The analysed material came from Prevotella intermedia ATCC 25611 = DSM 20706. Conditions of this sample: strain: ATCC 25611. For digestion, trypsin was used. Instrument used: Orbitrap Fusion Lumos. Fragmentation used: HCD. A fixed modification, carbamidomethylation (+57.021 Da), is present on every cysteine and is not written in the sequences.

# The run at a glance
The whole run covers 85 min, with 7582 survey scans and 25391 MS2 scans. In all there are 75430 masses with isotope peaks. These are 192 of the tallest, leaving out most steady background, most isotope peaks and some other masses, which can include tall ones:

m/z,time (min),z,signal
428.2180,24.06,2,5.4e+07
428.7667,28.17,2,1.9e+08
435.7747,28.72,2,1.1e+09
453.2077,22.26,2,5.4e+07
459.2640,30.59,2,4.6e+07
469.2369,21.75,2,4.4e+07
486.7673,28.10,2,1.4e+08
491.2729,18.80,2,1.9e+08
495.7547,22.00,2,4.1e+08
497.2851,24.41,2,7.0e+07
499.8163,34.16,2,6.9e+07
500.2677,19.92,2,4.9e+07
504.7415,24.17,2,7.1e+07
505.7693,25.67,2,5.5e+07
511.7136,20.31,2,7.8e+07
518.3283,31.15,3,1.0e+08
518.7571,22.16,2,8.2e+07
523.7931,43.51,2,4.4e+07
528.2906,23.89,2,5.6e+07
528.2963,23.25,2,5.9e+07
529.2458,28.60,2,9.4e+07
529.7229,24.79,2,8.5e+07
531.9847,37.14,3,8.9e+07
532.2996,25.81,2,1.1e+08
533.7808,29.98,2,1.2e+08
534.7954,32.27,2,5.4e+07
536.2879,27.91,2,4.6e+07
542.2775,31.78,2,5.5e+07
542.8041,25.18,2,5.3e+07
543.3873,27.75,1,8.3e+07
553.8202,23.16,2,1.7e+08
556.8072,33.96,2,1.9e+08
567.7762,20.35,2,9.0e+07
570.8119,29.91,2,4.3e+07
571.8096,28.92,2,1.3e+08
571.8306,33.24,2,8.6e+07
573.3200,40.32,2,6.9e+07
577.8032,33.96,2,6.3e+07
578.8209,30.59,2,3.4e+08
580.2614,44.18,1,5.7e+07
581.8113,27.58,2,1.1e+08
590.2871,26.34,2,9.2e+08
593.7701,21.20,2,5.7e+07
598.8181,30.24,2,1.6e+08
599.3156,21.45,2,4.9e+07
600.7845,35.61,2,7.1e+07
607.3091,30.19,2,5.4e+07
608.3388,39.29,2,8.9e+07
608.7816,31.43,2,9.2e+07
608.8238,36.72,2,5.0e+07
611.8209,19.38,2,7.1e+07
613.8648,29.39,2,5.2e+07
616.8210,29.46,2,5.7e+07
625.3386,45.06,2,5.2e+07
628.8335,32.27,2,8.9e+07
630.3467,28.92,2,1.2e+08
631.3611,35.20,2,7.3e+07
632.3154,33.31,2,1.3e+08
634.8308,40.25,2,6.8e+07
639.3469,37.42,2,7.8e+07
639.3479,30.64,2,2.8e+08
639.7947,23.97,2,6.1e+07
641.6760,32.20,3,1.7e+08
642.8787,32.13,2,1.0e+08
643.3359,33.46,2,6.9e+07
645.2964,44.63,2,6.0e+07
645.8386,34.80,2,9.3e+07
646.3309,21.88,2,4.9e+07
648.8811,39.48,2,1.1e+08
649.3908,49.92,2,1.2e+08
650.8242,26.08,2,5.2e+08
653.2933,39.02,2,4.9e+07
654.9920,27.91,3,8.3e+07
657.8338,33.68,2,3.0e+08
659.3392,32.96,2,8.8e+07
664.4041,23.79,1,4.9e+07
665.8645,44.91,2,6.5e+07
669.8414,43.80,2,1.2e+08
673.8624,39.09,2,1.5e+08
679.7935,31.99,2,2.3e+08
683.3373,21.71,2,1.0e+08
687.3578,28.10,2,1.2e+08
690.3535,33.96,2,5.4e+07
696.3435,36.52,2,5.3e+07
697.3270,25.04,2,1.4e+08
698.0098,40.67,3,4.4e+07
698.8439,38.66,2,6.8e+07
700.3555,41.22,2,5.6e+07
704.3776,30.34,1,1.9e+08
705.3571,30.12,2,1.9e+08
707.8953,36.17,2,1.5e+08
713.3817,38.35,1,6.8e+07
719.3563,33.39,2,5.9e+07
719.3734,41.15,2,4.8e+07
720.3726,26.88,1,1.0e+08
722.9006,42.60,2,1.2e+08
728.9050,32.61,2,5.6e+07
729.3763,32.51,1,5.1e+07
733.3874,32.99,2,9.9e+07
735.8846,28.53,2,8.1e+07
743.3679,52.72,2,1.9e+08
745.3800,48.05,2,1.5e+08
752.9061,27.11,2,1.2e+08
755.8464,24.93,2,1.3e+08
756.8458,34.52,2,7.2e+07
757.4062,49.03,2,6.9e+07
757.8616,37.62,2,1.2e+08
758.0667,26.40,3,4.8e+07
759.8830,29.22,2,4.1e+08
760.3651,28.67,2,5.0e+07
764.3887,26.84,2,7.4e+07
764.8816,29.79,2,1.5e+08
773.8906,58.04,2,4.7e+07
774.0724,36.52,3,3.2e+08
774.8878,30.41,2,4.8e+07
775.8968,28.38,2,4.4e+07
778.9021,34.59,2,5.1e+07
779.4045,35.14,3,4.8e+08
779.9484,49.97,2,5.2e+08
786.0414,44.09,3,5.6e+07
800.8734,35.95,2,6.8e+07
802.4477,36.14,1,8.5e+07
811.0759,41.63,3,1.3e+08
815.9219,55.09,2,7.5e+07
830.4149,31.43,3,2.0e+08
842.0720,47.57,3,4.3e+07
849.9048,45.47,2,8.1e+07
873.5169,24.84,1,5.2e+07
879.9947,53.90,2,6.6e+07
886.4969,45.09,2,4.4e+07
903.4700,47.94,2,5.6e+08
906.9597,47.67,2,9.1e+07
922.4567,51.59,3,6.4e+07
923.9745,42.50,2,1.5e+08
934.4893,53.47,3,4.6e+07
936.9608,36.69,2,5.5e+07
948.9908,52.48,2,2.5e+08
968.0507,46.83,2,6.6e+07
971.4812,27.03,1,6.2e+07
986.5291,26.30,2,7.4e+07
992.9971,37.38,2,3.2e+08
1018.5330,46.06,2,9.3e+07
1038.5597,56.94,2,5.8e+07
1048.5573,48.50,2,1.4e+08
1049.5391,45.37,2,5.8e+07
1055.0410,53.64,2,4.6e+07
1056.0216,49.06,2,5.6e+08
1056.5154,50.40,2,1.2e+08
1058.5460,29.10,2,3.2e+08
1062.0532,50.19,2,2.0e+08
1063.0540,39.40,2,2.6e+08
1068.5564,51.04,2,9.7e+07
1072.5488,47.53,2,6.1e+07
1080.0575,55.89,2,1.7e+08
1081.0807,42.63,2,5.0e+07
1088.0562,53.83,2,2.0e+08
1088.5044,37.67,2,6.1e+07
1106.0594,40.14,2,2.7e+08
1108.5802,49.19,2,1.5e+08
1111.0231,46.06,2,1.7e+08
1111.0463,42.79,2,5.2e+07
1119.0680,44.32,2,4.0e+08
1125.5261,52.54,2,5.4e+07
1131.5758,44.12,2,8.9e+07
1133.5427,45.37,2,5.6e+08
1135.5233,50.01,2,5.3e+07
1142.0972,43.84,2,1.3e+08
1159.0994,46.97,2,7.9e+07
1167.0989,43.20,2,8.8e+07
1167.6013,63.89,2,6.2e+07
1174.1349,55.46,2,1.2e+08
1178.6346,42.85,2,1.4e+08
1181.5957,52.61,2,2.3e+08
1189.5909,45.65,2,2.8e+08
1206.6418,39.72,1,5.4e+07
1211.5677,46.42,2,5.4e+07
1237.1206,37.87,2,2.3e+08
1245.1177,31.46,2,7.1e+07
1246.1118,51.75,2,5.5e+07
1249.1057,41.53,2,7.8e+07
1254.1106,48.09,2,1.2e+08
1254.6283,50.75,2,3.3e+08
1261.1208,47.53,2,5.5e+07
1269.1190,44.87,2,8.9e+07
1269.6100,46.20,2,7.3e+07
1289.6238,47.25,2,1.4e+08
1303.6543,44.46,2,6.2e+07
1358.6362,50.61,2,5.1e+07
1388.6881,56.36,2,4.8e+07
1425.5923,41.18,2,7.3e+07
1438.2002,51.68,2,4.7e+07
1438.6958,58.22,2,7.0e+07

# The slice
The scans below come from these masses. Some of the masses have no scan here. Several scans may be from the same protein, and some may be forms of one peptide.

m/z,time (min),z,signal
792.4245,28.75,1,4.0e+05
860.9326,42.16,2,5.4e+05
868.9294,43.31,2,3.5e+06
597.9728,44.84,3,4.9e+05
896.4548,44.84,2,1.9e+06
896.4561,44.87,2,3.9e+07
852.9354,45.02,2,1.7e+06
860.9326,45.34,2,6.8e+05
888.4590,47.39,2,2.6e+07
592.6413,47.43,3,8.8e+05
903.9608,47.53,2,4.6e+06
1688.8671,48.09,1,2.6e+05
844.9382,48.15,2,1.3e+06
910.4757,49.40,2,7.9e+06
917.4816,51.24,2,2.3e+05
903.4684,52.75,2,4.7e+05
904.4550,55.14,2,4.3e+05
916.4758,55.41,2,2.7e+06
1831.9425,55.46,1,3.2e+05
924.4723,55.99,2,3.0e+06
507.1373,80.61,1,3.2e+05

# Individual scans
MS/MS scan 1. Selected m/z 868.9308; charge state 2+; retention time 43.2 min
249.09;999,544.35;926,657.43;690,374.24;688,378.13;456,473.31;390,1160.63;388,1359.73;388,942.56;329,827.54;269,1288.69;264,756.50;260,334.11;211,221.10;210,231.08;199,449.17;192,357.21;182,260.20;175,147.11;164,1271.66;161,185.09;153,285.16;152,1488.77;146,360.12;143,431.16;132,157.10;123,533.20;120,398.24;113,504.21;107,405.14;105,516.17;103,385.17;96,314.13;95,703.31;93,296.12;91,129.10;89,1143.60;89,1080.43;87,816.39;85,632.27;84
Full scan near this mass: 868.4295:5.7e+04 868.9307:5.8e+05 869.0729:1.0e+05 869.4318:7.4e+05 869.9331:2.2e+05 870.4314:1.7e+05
Putative peptide: M[Oxidation]TEAQW[Dioxidation]DAVIAVNLK 0.90
Protein: 3-oxoacyl-[acyl-carrier-protein] reductase (fabG, A0A0H5BA35)
Assigned peaks: y1 = 147.11, y2 = 260.20, y3 = 374.24, y4 = 473.31, y5 = 544.35, y6 = 657.43, y7 = 756.50, y8 = 827.54, y9 = 942.56, y10 = 1160.63, y11 = 1288.69, y12 = 1359.73, y13 = 1488.77, b2 = 249.09, b3 = 378.13, b4 = 449.17, b9 = 1080.43, y1-H2O = 129.10, y3-NH3 = 357.21, y10-NH3 = 1143.60, y11-NH3 = 1271.66, b2-CH4SO = 185.09, b2-H2O = 231.08, b3-CH4SO = 314.13, b3-H2O = 360.12, b4-CH4SO = 385.17, b4-H2O = 431.16, a2 = 221.10, int. AVN = 285.16, int. IAVN = 398.24, int. W[Dioxidation]DA = 405.14, int. W[Dioxidation]DAV = 504.21, int. AQW[Dioxidation]D = 533.20

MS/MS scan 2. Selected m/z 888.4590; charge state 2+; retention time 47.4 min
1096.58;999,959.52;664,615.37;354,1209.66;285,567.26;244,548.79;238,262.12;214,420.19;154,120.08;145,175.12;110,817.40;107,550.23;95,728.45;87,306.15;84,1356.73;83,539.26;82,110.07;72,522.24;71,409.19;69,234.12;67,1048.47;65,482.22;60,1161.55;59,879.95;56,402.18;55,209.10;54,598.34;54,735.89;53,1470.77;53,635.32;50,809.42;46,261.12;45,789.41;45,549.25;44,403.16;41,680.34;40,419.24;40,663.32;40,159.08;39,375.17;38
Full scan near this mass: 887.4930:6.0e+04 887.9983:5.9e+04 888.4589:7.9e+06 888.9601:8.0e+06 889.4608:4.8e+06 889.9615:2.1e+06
Putative peptide: SAFNFIHACIPVMLR 0.99
Protein: 3-oxoacyl-[acyl-carrier-protein] reductase (fabG, A0A0H5BA35)
Assigned peaks: y1 = 175.12, y3 = 419.24, y5 = 615.37, y6 = 728.45, y8 = 959.52, y9 = 1096.58, y9++ = 548.79, y10 = 1209.66, y11 = 1356.73, y12 = 1470.77, y12++ = 735.89, y13++ = 809.42, b2 = 159.08, b3 = 306.15, b4 = 420.19, b5 = 567.26, b6 = 680.34, b7 = 817.40, b9 = 1048.47, b10 = 1161.55, y5-NH3 = 598.34, b4-H2O = 402.18, b4-NH3 = 403.16, b5-H2O = 549.25, b5-NH3 = 550.23, b6-NH3 = 663.32, a5 = 539.26, a7 = 789.41, precursor-NH3++ = 879.95, int. HA = 209.10, int. FN-CO = 234.12, int. FN = 262.12, int. FNF = 409.19, int. IHAC = 482.22, immonium H = 110.07, immonium F = 120.08

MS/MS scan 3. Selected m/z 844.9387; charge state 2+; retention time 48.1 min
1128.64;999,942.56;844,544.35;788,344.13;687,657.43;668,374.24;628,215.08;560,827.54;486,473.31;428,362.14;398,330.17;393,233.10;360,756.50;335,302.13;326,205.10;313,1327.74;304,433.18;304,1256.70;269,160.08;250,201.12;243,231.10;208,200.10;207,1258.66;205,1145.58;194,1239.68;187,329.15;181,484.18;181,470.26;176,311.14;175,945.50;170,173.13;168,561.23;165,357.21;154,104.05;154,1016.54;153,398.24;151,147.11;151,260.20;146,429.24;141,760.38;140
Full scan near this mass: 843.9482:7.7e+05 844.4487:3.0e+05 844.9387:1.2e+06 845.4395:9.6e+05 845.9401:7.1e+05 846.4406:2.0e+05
Compared with scan 1, this peptide measures about 47.98 Da lighter. Recurring here: scan 1's y2, y3, y4, y5, y6, y7, y8 and y9.
Putative peptide: MTEAQWDAVIAVNLK 0.99
Protein: 3-oxoacyl-[acyl-carrier-protein] reductase (fabG, A0A0H5BA35)
Assigned peaks: y1 = 147.11, y2 = 260.20, y3 = 374.24, y4 = 473.31, y5 = 544.35, y6 = 657.43, y7 = 756.50, y8 = 827.54, y9 = 942.56, y10 = 1128.64, y11 = 1256.70, y12 = 1327.74, b2 = 233.10, b3 = 362.14, b4 = 433.18, b5 = 561.23, y3-NH3 = 357.21, y11-NH3 = 1239.68, b2-H2O = 215.08, b3-H2O = 344.13, a2 = 205.10, int. AQ = 200.10, int. TE = 231.10, int. TEA = 302.13, int. EAQ-H2O = 311.14, int. EAQ = 329.15, int. IAVN = 398.24, immonium M = 104.05

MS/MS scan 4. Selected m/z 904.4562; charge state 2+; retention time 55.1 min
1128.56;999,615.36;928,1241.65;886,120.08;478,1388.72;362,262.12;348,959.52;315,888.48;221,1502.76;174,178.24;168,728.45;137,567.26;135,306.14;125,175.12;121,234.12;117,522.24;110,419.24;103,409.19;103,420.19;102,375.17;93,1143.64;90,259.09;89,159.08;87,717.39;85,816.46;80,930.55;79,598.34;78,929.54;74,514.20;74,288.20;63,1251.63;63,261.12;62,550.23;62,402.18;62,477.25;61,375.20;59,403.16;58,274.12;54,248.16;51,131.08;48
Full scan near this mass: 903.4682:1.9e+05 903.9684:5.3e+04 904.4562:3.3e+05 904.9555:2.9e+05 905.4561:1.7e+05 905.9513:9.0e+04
Putative peptide: SAFNFIH[Oxidation]ACIPVM[Oxidation]LR 0.35; else SAFNFIHACIP[Oxidation]VM[Oxidation]LR 0.20; else SAFNFIH[Oxidation]ACIP[Oxidation]VMLR 0.15
The doubt is over which residue is modified.
Protein: 3-oxoacyl-[acyl-carrier-protein] reductase (fabG, A0A0H5BA35), if the peptide is right
Assigned peaks (top candidate): y1 = 175.12, y2 = 288.20, y9 = 1128.56, y10 = 1241.65, y11 = 1388.72, y12 = 1502.76, b2 = 159.08, b3 = 306.14, b4 = 420.19, b5 = 567.26, b4-H2O = 402.18, b4-NH3 = 403.16, b5-NH3 = 550.23, a2 = 131.08, int. FN-CO = 234.12, int. FN = 262.12, int. CI = 274.12, int. NFI = 375.20, int. FNF = 409.19, immonium F = 120.08

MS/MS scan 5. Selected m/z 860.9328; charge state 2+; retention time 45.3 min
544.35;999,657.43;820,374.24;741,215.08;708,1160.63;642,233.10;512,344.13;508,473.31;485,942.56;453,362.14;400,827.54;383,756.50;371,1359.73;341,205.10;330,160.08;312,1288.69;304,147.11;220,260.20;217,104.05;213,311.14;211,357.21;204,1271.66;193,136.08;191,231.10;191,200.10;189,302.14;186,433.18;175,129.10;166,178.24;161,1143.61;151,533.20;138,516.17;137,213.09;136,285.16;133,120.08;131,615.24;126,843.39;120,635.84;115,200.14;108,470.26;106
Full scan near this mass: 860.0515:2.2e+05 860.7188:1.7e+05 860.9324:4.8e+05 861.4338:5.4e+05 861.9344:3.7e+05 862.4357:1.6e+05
Compared with scan 1, the neutral mass is about 16.00 Da lighter. Shared peaks include that scan's y5, y6, y7, y8, y9, y10, y11 and y12. Moved by the same mass: scan 1's b2 to 233.10, b3 to 362.14, b4 to 433.18.
Putative peptide: MTEAQW[Dioxidation]DAVIAVNLK 0.90
Protein: 3-oxoacyl-[acyl-carrier-protein] reductase (fabG, A0A0H5BA35)
Assigned peaks: y1 = 147.11, y2 = 260.20, y3 = 374.24, y4 = 473.31, y5 = 544.35, y6 = 657.43, y7 = 756.50, y8 = 827.54, y9 = 942.56, y10 = 1160.63, y11 = 1288.69, y12 = 1359.73, b2 = 233.10, b3 = 362.14, b4 = 433.18, y1-H2O = 129.10, y3-NH3 = 357.21, y10-NH3 = 1143.61, y11-NH3 = 1271.66, y11-H2O++ = 635.84, b2-H2O = 215.08, b3-H2O = 344.13, a2 = 205.10, int. AQ = 200.10, int. TE-H2O = 213.09, int. TE = 231.10, int. AVN = 285.16, int. TEA = 302.14, int. AQW[Dioxidation]D = 533.20, immonium M = 104.05

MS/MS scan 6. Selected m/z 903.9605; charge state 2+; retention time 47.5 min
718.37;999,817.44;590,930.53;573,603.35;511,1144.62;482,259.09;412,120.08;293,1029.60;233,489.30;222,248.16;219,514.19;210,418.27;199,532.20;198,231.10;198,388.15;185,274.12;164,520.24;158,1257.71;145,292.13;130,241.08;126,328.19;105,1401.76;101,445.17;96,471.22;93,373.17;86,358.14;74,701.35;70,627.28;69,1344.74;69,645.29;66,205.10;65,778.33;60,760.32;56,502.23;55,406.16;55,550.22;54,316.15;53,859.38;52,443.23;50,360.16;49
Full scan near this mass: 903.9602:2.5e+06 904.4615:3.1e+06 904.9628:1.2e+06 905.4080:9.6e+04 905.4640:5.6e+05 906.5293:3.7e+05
Putative peptide: EEFGSIDVLVN[Deamidated]NAGITK 0.90; else EEFGSIDVLVNN[Deamidated]AGITK 0.05
The doubt is over which residue is modified.
Protein: 3-oxoacyl-[acyl-carrier-protein] reductase (fabG, A0A0H5BA35)
Assigned peaks (top candidate): y2 = 248.16, y4 = 418.27, y5 = 489.30, y6 = 603.35, y7 = 718.37, y8 = 817.44, y9 = 930.53, y10 = 1029.60, y11 = 1144.62, y12 = 1257.71, y13 = 1344.74, y14 = 1401.76, b2 = 259.09, b3 = 406.16, b5 = 550.22, b7 = 778.33, y7-NH3 = 701.35, b2-H2O = 241.08, b3-H2O = 388.15, b4-H2O = 445.17, b5-H2O = 532.20, b6-H2O = 645.29, b7-H2O = 760.32, b8-H2O = 859.38, a2 = 231.10, int. FG = 205.10, int. FGS-H2O = 274.12, int. FGS = 292.13, int. SID = 316.15, int. IDV = 328.19, int. N[Deamidated]NAG = 358.14, int. GSID = 373.17, immonium F = 120.08

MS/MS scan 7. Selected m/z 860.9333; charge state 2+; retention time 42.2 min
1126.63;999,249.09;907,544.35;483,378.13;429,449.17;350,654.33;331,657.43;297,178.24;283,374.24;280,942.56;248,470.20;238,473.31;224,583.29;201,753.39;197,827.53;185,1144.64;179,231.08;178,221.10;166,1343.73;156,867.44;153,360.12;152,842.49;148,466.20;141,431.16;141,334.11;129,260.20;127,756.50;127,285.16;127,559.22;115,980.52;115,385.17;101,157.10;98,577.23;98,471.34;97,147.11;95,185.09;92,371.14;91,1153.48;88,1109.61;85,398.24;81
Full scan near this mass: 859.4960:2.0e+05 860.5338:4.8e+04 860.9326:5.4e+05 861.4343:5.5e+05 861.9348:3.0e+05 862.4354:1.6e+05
Relative to scan 1, the neutral mass is about 15.99 Da lighter. The peaks in common include that scan's y2, y3, y4, y5, y6, y7, y8 and y9. Shifted by that mass: scan 1's y10 to 1144.64, y12 to 1343.73.
Putative peptide: M[Oxidation]TEAQW[Oxidation]DAVIAVNLK 0.90
Protein: 3-oxoacyl-[acyl-carrier-protein] reductase (fabG, A0A0H5BA35)
Assigned peaks: y1 = 147.11, y2 = 260.20, y3 = 374.24, y4 = 473.31, y5 = 544.35, y6 = 657.43, y7 = 756.50, y8 = 827.53, y9 = 942.56, y10 = 1144.64, y12 = 1343.73, b2 = 249.09, b3 = 378.13, b4 = 449.17, b5 = 577.23, y10-H2O = 1126.63, b2-CH4SO = 185.09, b2-H2O = 231.08, b3-H2O = 360.12, b4-CH4SO = 385.17, b4-H2O = 431.16, b5-H2O = 559.22, a2 = 221.10, int. AVN = 285.16, int. IAVN = 398.24

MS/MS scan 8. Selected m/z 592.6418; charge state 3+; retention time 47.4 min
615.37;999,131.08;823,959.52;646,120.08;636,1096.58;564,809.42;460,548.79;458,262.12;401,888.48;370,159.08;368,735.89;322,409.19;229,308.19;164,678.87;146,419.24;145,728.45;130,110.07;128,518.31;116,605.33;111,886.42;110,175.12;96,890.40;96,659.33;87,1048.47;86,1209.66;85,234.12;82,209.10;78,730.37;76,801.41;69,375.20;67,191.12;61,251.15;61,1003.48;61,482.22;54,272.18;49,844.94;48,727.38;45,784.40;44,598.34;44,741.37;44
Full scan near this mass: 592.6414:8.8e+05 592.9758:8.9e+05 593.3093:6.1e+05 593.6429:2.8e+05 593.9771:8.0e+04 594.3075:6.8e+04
The same neutral mass as scan 2, at another charge and at about the same time. The peaks in common include that scan's y5, y6, y8, y9, y9++, y10, y12++ and y13++.
Putative peptide: SAFNFIHACIPVMLR 0.99
Protein: 3-oxoacyl-[acyl-carrier-protein] reductase (fabG, A0A0H5BA35)
Assigned peaks: y1 = 175.12, y3 = 419.24, y4 = 518.31, y5 = 615.37, y5++ = 308.19, y6 = 728.45, y7 = 888.48, y8 = 959.52, y9 = 1096.58, y9++ = 548.79, y10 = 1209.66, y10++ = 605.33, y11++ = 678.87, y12++ = 735.89, y13++ = 809.42, y14++ = 844.94, b2 = 159.08, b9 = 1048.47, b14++ = 801.41, y5-NH3 = 598.34, y12-NH3++ = 727.38, a2 = 131.08, int. HA = 209.10, int. FN-CO = 234.12, int. IH = 251.15, int. FN = 262.12, int. NFI = 375.20, int. FNF = 409.19, int. IHAC = 482.22, immonium H = 110.07, immonium F = 120.08

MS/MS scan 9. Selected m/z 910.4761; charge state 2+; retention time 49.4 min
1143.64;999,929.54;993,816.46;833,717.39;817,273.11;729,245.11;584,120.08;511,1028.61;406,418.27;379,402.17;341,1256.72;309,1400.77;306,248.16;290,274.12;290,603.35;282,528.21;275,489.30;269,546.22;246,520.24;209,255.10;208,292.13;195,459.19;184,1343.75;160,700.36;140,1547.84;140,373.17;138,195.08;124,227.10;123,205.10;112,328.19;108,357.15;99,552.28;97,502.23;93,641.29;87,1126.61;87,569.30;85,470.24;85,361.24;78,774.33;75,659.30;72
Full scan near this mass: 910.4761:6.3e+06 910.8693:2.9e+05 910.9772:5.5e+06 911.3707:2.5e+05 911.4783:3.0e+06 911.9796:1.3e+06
Putative peptide: E[Methyl]EFGSIDVLVNNAGITK 0.45; else EE[Methyl]FGSIDVLVNNAGITK 0.45
The doubt is over which residue is modified.
Protein: 3-oxoacyl-[acyl-carrier-protein] reductase (fabG, A0A0H5BA35)
Assigned peaks (top candidate): y2 = 248.16, y3 = 361.24, y4 = 418.27, y5 = 489.30, y6 = 603.35, y7 = 717.39, y8 = 816.46, y9 = 929.54, y10 = 1028.61, y11 = 1143.64, y12 = 1256.72, y13 = 1343.75, y14 = 1400.77, y15 = 1547.84, b2 = 273.11, y7-NH3 = 700.36, y11-NH3 = 1126.61, b2-H2O = 255.10, b3-H2O = 402.17, b4-H2O = 459.19, b5-H2O = 546.22, b6-H2O = 659.30, b7-H2O = 774.33, a2 = 245.11, int. FG = 205.10, int. FGS-H2O = 274.12, int. FGS = 292.13, int. IDV = 328.19, int. NNAG = 357.15, int. GSID = 373.17, immonium F = 120.08

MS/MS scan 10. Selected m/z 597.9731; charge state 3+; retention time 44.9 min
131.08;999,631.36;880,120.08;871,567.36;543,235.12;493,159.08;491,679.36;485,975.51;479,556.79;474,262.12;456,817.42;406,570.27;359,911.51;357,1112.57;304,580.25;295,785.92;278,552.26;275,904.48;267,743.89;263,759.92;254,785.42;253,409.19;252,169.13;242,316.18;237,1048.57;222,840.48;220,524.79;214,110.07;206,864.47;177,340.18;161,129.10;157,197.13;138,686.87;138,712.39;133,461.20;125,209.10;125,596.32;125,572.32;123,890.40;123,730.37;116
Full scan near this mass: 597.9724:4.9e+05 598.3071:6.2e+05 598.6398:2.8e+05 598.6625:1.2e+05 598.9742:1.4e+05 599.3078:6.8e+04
Against scan 8, this peptide measures about 15.99 Da heavier. The peaks in common include scan 8's b2. Shifted by that mass, divided by the ion's charge: scan 8's y5 to 631.36, y5++ to 316.18, y7 to 904.48, y8 to 975.51, y9 to 1112.57.
Putative peptide: SAFNFIHACIPVM[Oxidation]LR 0.99
Protein: 3-oxoacyl-[acyl-carrier-protein] reductase (fabG, A0A0H5BA35)
Assigned peaks: y5 = 631.36, y5++ = 316.18, y7 = 904.48, y8 = 975.51, y9 = 1112.57, y9++ = 556.79, y11++ = 686.87, y12++ = 743.89, y13++ = 817.42, b2 = 159.08, y5-CH4SO = 567.36, y7-CH4SO = 840.48, y8-CH4SO = 911.51, y9-CH4SO = 1048.57, y9-CH4SO++ = 524.79, y13-CH4SO++ = 785.42, a2 = 131.08, int. PV-CO = 169.13, int. PV = 197.13, int. HA = 209.10, int. FN = 262.12, int. FNF = 409.19, immonium H = 110.07, immonium F = 120.08, y13-CH4SO++ 13C = 785.92

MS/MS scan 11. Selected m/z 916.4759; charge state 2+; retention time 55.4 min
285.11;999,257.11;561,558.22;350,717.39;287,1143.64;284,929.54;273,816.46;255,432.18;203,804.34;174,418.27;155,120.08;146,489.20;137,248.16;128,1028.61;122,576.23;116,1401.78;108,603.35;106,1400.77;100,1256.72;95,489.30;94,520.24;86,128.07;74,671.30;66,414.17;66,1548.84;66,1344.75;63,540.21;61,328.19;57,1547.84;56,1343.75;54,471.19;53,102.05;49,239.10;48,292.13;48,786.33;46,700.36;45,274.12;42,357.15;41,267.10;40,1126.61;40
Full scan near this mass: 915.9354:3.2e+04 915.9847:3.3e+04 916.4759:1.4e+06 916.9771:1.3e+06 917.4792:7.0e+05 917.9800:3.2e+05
Against scan 6, this peptide measures about 25.03 Da heavier. Recurring here: that scan's y2, y4, y5 and y6.
Putative peptide: [Delta:H(2)C(2)]-EEFGSIDVLVNNAGITK 0.85
Protein: 3-oxoacyl-[acyl-carrier-protein] reductase (fabG, A0A0H5BA35)
Assigned peaks: y2 = 248.16, y4 = 418.27, y5 = 489.30, y6 = 603.35, y7 = 717.39, y8 = 816.46, y9 = 929.54, y10 = 1028.61, y11 = 1143.64, y12 = 1256.72, y13 = 1343.75, y14 = 1400.77, y15 = 1547.84, b2 = 285.11, b3 = 432.18, b4 = 489.20, b5 = 576.23, b7 = 804.34, y7-NH3 = 700.36, y11-NH3 = 1126.61, b2-H2O = 267.10, b3-H2O = 414.17, b4-H2O = 471.19, b5-H2O = 558.22, b6-H2O = 671.30, b7-H2O = 786.33, a1 = 128.07, a2 = 257.11, int. FGS-H2O = 274.12, int. FGS = 292.13, int. IDV = 328.19, int. NNAG = 357.15, immonium E = 102.05, immonium F = 120.08, y13 13C = 1344.75, y14 13C = 1401.78, y15 13C = 1548.84

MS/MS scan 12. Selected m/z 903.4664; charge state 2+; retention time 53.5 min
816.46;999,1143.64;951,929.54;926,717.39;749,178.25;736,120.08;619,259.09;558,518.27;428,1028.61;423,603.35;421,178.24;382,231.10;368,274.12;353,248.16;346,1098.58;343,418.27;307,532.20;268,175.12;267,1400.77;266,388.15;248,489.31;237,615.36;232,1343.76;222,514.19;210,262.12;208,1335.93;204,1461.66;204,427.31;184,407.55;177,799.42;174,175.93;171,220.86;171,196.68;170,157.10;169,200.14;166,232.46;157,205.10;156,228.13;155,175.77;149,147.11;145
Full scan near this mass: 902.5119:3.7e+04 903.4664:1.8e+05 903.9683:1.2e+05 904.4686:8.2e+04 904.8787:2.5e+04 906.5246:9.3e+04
Compared with scan 6, this peptide measures about 0.99 Da lighter. Shared peaks include that scan's b2, y2, y4, y5 and y6. Shifted by that mass: scan 6's y7 to 717.39, y8 to 816.46, y9 to 929.54, y10 to 1028.61, y11 to 1143.64.
Putative peptide: EEFGSIDVLVNNAGITK 0.99
Protein: 3-oxoacyl-[acyl-carrier-protein] reductase (fabG, A0A0H5BA35)
Assigned peaks: y1 = 147.11, y2 = 248.16, y4 = 418.27, y5 = 489.31, y6 = 603.35, y7 = 717.39, y8 = 816.46, y9 = 929.54, y10 = 1028.61, y11 = 1143.64, y13 = 1343.76, y14 = 1400.77, b2 = 259.09, b3-H2O = 388.15, b5-H2O = 532.20, a2 = 231.10, int. FG = 205.10, immonium F = 120.08

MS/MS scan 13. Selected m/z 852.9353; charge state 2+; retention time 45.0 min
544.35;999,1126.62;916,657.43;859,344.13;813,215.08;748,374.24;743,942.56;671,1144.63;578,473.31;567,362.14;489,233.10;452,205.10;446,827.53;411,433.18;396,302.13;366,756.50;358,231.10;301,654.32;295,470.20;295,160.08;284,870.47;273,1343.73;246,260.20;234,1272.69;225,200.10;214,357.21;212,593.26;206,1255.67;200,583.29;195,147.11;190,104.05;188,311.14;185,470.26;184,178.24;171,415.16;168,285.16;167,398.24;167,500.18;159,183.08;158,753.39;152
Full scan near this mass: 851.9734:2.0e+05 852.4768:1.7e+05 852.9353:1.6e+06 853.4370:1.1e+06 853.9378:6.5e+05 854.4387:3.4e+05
Compared with scan 7, this peptide measures about 16.00 Da lighter. Shared peaks include scan 7's y4, y5, y6, y7, y8, y9, y10 and y12. Moved by the same mass: that scan's b2 to 233.10, b3 to 362.14, b4 to 433.18.
Putative peptide: MTEAQW[Oxidation]DAVIAVNLK 0.99
Protein: 3-oxoacyl-[acyl-carrier-protein] reductase (fabG, A0A0H5BA35)
Assigned peaks: y1 = 147.11, y2 = 260.20, y3 = 374.24, y4 = 473.31, y5 = 544.35, y6 = 657.43, y7 = 756.50, y8 = 827.53, y9 = 942.56, y10 = 1144.63, y11 = 1272.69, y12 = 1343.73, b2 = 233.10, b3 = 362.14, b4 = 433.18, y3-NH3 = 357.21, y10-H2O = 1126.62, y11-NH3 = 1255.67, b2-H2O = 215.08, b3-H2O = 344.13, b4-H2O = 415.16, a2 = 205.10, int. AQ = 200.10, int. TE = 231.10, int. AVN = 285.16, int. TEA = 302.13, int. IAVN = 398.24, immonium M = 104.05

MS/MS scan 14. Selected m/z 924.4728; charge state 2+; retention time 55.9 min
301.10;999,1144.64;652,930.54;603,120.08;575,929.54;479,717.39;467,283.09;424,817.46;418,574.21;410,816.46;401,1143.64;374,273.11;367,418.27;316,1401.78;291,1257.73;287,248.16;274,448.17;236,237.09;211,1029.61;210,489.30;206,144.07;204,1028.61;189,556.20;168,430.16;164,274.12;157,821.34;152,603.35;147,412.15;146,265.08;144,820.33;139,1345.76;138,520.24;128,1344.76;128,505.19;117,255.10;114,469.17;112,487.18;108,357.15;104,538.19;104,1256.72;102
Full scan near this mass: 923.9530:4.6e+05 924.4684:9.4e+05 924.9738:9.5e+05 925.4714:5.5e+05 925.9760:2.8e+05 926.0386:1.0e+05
Relative to scan 12, the neutral mass is about 42.01 Da heavier. Shared peaks include scan 12's y4, y5, y6, y7, y8, y9, y10 and y11. Shifted by that mass: scan 12's b2 to 301.10.
Putative peptide: [Acetyl]-EEFGSIDVLVNNAGITK 0.80
Protein: 3-oxoacyl-[acyl-carrier-protein] reductase (fabG, A0A0H5BA35), if the peptide is right
Assigned peaks: y2 = 248.16, y4 = 418.27, y5 = 489.30, y6 = 603.35, y7 = 717.39, y8 = 816.46, y9 = 929.54, y10 = 1028.61, y11 = 1143.64, y12 = 1256.72, b2 = 301.10, b3 = 448.17, b4 = 505.19, b7 = 820.33, b2-H2O = 283.09, b3-H2O = 430.16, b4-H2O = 487.18, b5-H2O = 574.21, a1 = 144.07, a2 = 273.11, int. NNAG = 357.15, immonium F = 120.08, y8 13C = 817.46, y10 13C = 1029.61

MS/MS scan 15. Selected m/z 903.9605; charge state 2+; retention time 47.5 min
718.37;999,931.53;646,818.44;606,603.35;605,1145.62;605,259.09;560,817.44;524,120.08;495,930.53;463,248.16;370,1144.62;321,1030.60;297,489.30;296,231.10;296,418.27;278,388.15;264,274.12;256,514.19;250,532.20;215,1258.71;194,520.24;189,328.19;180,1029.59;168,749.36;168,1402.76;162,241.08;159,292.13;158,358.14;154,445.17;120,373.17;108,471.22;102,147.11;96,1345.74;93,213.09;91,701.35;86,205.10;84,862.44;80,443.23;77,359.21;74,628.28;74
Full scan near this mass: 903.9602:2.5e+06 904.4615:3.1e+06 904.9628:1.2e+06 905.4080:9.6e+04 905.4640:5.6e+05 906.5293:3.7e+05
Same precursor as scan 6 and at about the same time. Shared peaks include scan 6's y4, y5, y6, y7, y8, y9, y10 and y11.
Putative peptide: EEFGSIDVLVN[Deamidated]NAGITK 0.95
Protein: 3-oxoacyl-[acyl-carrier-protein] reductase (fabG, A0A0H5BA35)
Assigned peaks: y1 = 147.11, y2 = 248.16, y4 = 418.27, y5 = 489.30, y6 = 603.35, y7 = 718.37, y8 = 817.44, y9 = 930.53, y10 = 1029.59, y11 = 1144.62, b2 = 259.09, b2-H2O = 241.08, b3-H2O = 388.15, b4-H2O = 445.17, b5-H2O = 532.20, a2 = 231.10, int. FG = 205.10, int. FGS-H2O = 274.12, int. FGS = 292.13, int. IDV = 328.19, int. N[Deamidated]NAG = 358.14, int. GSID = 373.17, immonium F = 120.08

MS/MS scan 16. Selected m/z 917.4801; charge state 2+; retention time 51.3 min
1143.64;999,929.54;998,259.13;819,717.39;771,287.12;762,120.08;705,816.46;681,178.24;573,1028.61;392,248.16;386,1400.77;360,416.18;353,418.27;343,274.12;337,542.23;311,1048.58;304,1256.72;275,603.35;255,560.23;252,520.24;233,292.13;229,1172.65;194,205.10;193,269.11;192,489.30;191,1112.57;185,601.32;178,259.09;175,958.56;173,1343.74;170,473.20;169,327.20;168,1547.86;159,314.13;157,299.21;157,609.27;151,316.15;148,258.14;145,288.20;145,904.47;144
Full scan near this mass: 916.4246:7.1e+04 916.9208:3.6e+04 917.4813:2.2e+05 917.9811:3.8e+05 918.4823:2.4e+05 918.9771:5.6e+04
Compared with scan 12, the neutral mass is about 28.03 Da heavier. Recurring here: that scan's y5, y6, y7, y8, y9, y10, y11 and y14. Shifted by that mass: scan 12's b2 to 287.12.
Putative peptide: E[Methyl]E[Methyl]FGSIDVLVNNAGITK 0.90
Protein: 3-oxoacyl-[acyl-carrier-protein] reductase (fabG, A0A0H5BA35)
Assigned peaks: y2 = 248.16, y4 = 418.27, y5 = 489.30, y6 = 603.35, y7 = 717.39, y8 = 816.46, y9 = 929.54, y10 = 1028.61, y11 = 1143.64, y12 = 1256.72, y14 = 1400.77, y15 = 1547.86, b2 = 287.12, b2-H2O = 269.11, b3-H2O = 416.18, b4-H2O = 473.20, b5-H2O = 560.23, a2 = 259.13, int. FG = 205.10, int. GSI = 258.14, int. FGS-H2O = 274.12, int. FGS = 292.13, int. SID = 316.15, int. LVN = 327.20, immonium F = 120.08

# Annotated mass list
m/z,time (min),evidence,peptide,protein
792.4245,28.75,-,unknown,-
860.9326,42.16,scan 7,M[Oxidation]TEAQW[Oxidation]DAVIAVNLK,fabG
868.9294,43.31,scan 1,M[Oxidation]TEAQW[Dioxidation]DAVIAVNLK,fabG
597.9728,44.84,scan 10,SAFNFIHACIPVM[Oxidation]LR,fabG
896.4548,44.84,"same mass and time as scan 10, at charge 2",SAFNFIHACIPVM[Oxidation]LR,fabG
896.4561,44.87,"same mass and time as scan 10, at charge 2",SAFNFIHACIPVM[Oxidation]LR,fabG
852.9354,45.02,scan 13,MTEAQW[Oxidation]DAVIAVNLK,fabG
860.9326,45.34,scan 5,MTEAQW[Dioxidation]DAVIAVNLK,fabG
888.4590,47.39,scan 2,SAFNFIHACIPVMLR,fabG
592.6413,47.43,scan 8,SAFNFIHACIPVMLR,fabG
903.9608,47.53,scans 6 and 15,EEFGSIDVLVN[Deamidated]NAGITK,fabG
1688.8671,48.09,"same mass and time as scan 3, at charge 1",MTEAQWDAVIAVNLK,fabG
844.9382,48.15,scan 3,MTEAQWDAVIAVNLK,fabG
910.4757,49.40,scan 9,E[Methyl]EFGSIDVLVNNAGITK (site uncertain),fabG
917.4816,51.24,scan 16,E[Methyl]E[Methyl]FGSIDVLVNNAGITK,fabG
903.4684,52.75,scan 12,EEFGSIDVLVNNAGITK,fabG
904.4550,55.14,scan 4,SAFNFIH[Oxidation]ACIPVM[Oxidation]LR (only a guess),"fabG, if the peptide is right"
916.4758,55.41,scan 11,[Delta:H(2)C(2)]-EEFGSIDVLVNNAGITK,fabG
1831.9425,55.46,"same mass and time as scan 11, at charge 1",[Delta:H(2)C(2)]-EEFGSIDVLVNNAGITK,fabG
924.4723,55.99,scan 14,[Acetyl]-EEFGSIDVLVNNAGITK (uncertain),"fabG, if the peptide is right"
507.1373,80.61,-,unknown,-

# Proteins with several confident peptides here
- Scans 1, 2, 3, 5, 6, 7, 8, 9, 10, 11, 12, 13, 15 and 16: 3 peptides of 3-oxoacyl-[acyl-carrier-protein] reductase (fabG, A0A0H5BA35). These scans cover residues 80-96 and 103-132 of its 248 residues. Scans 4 and 14 may belong here too.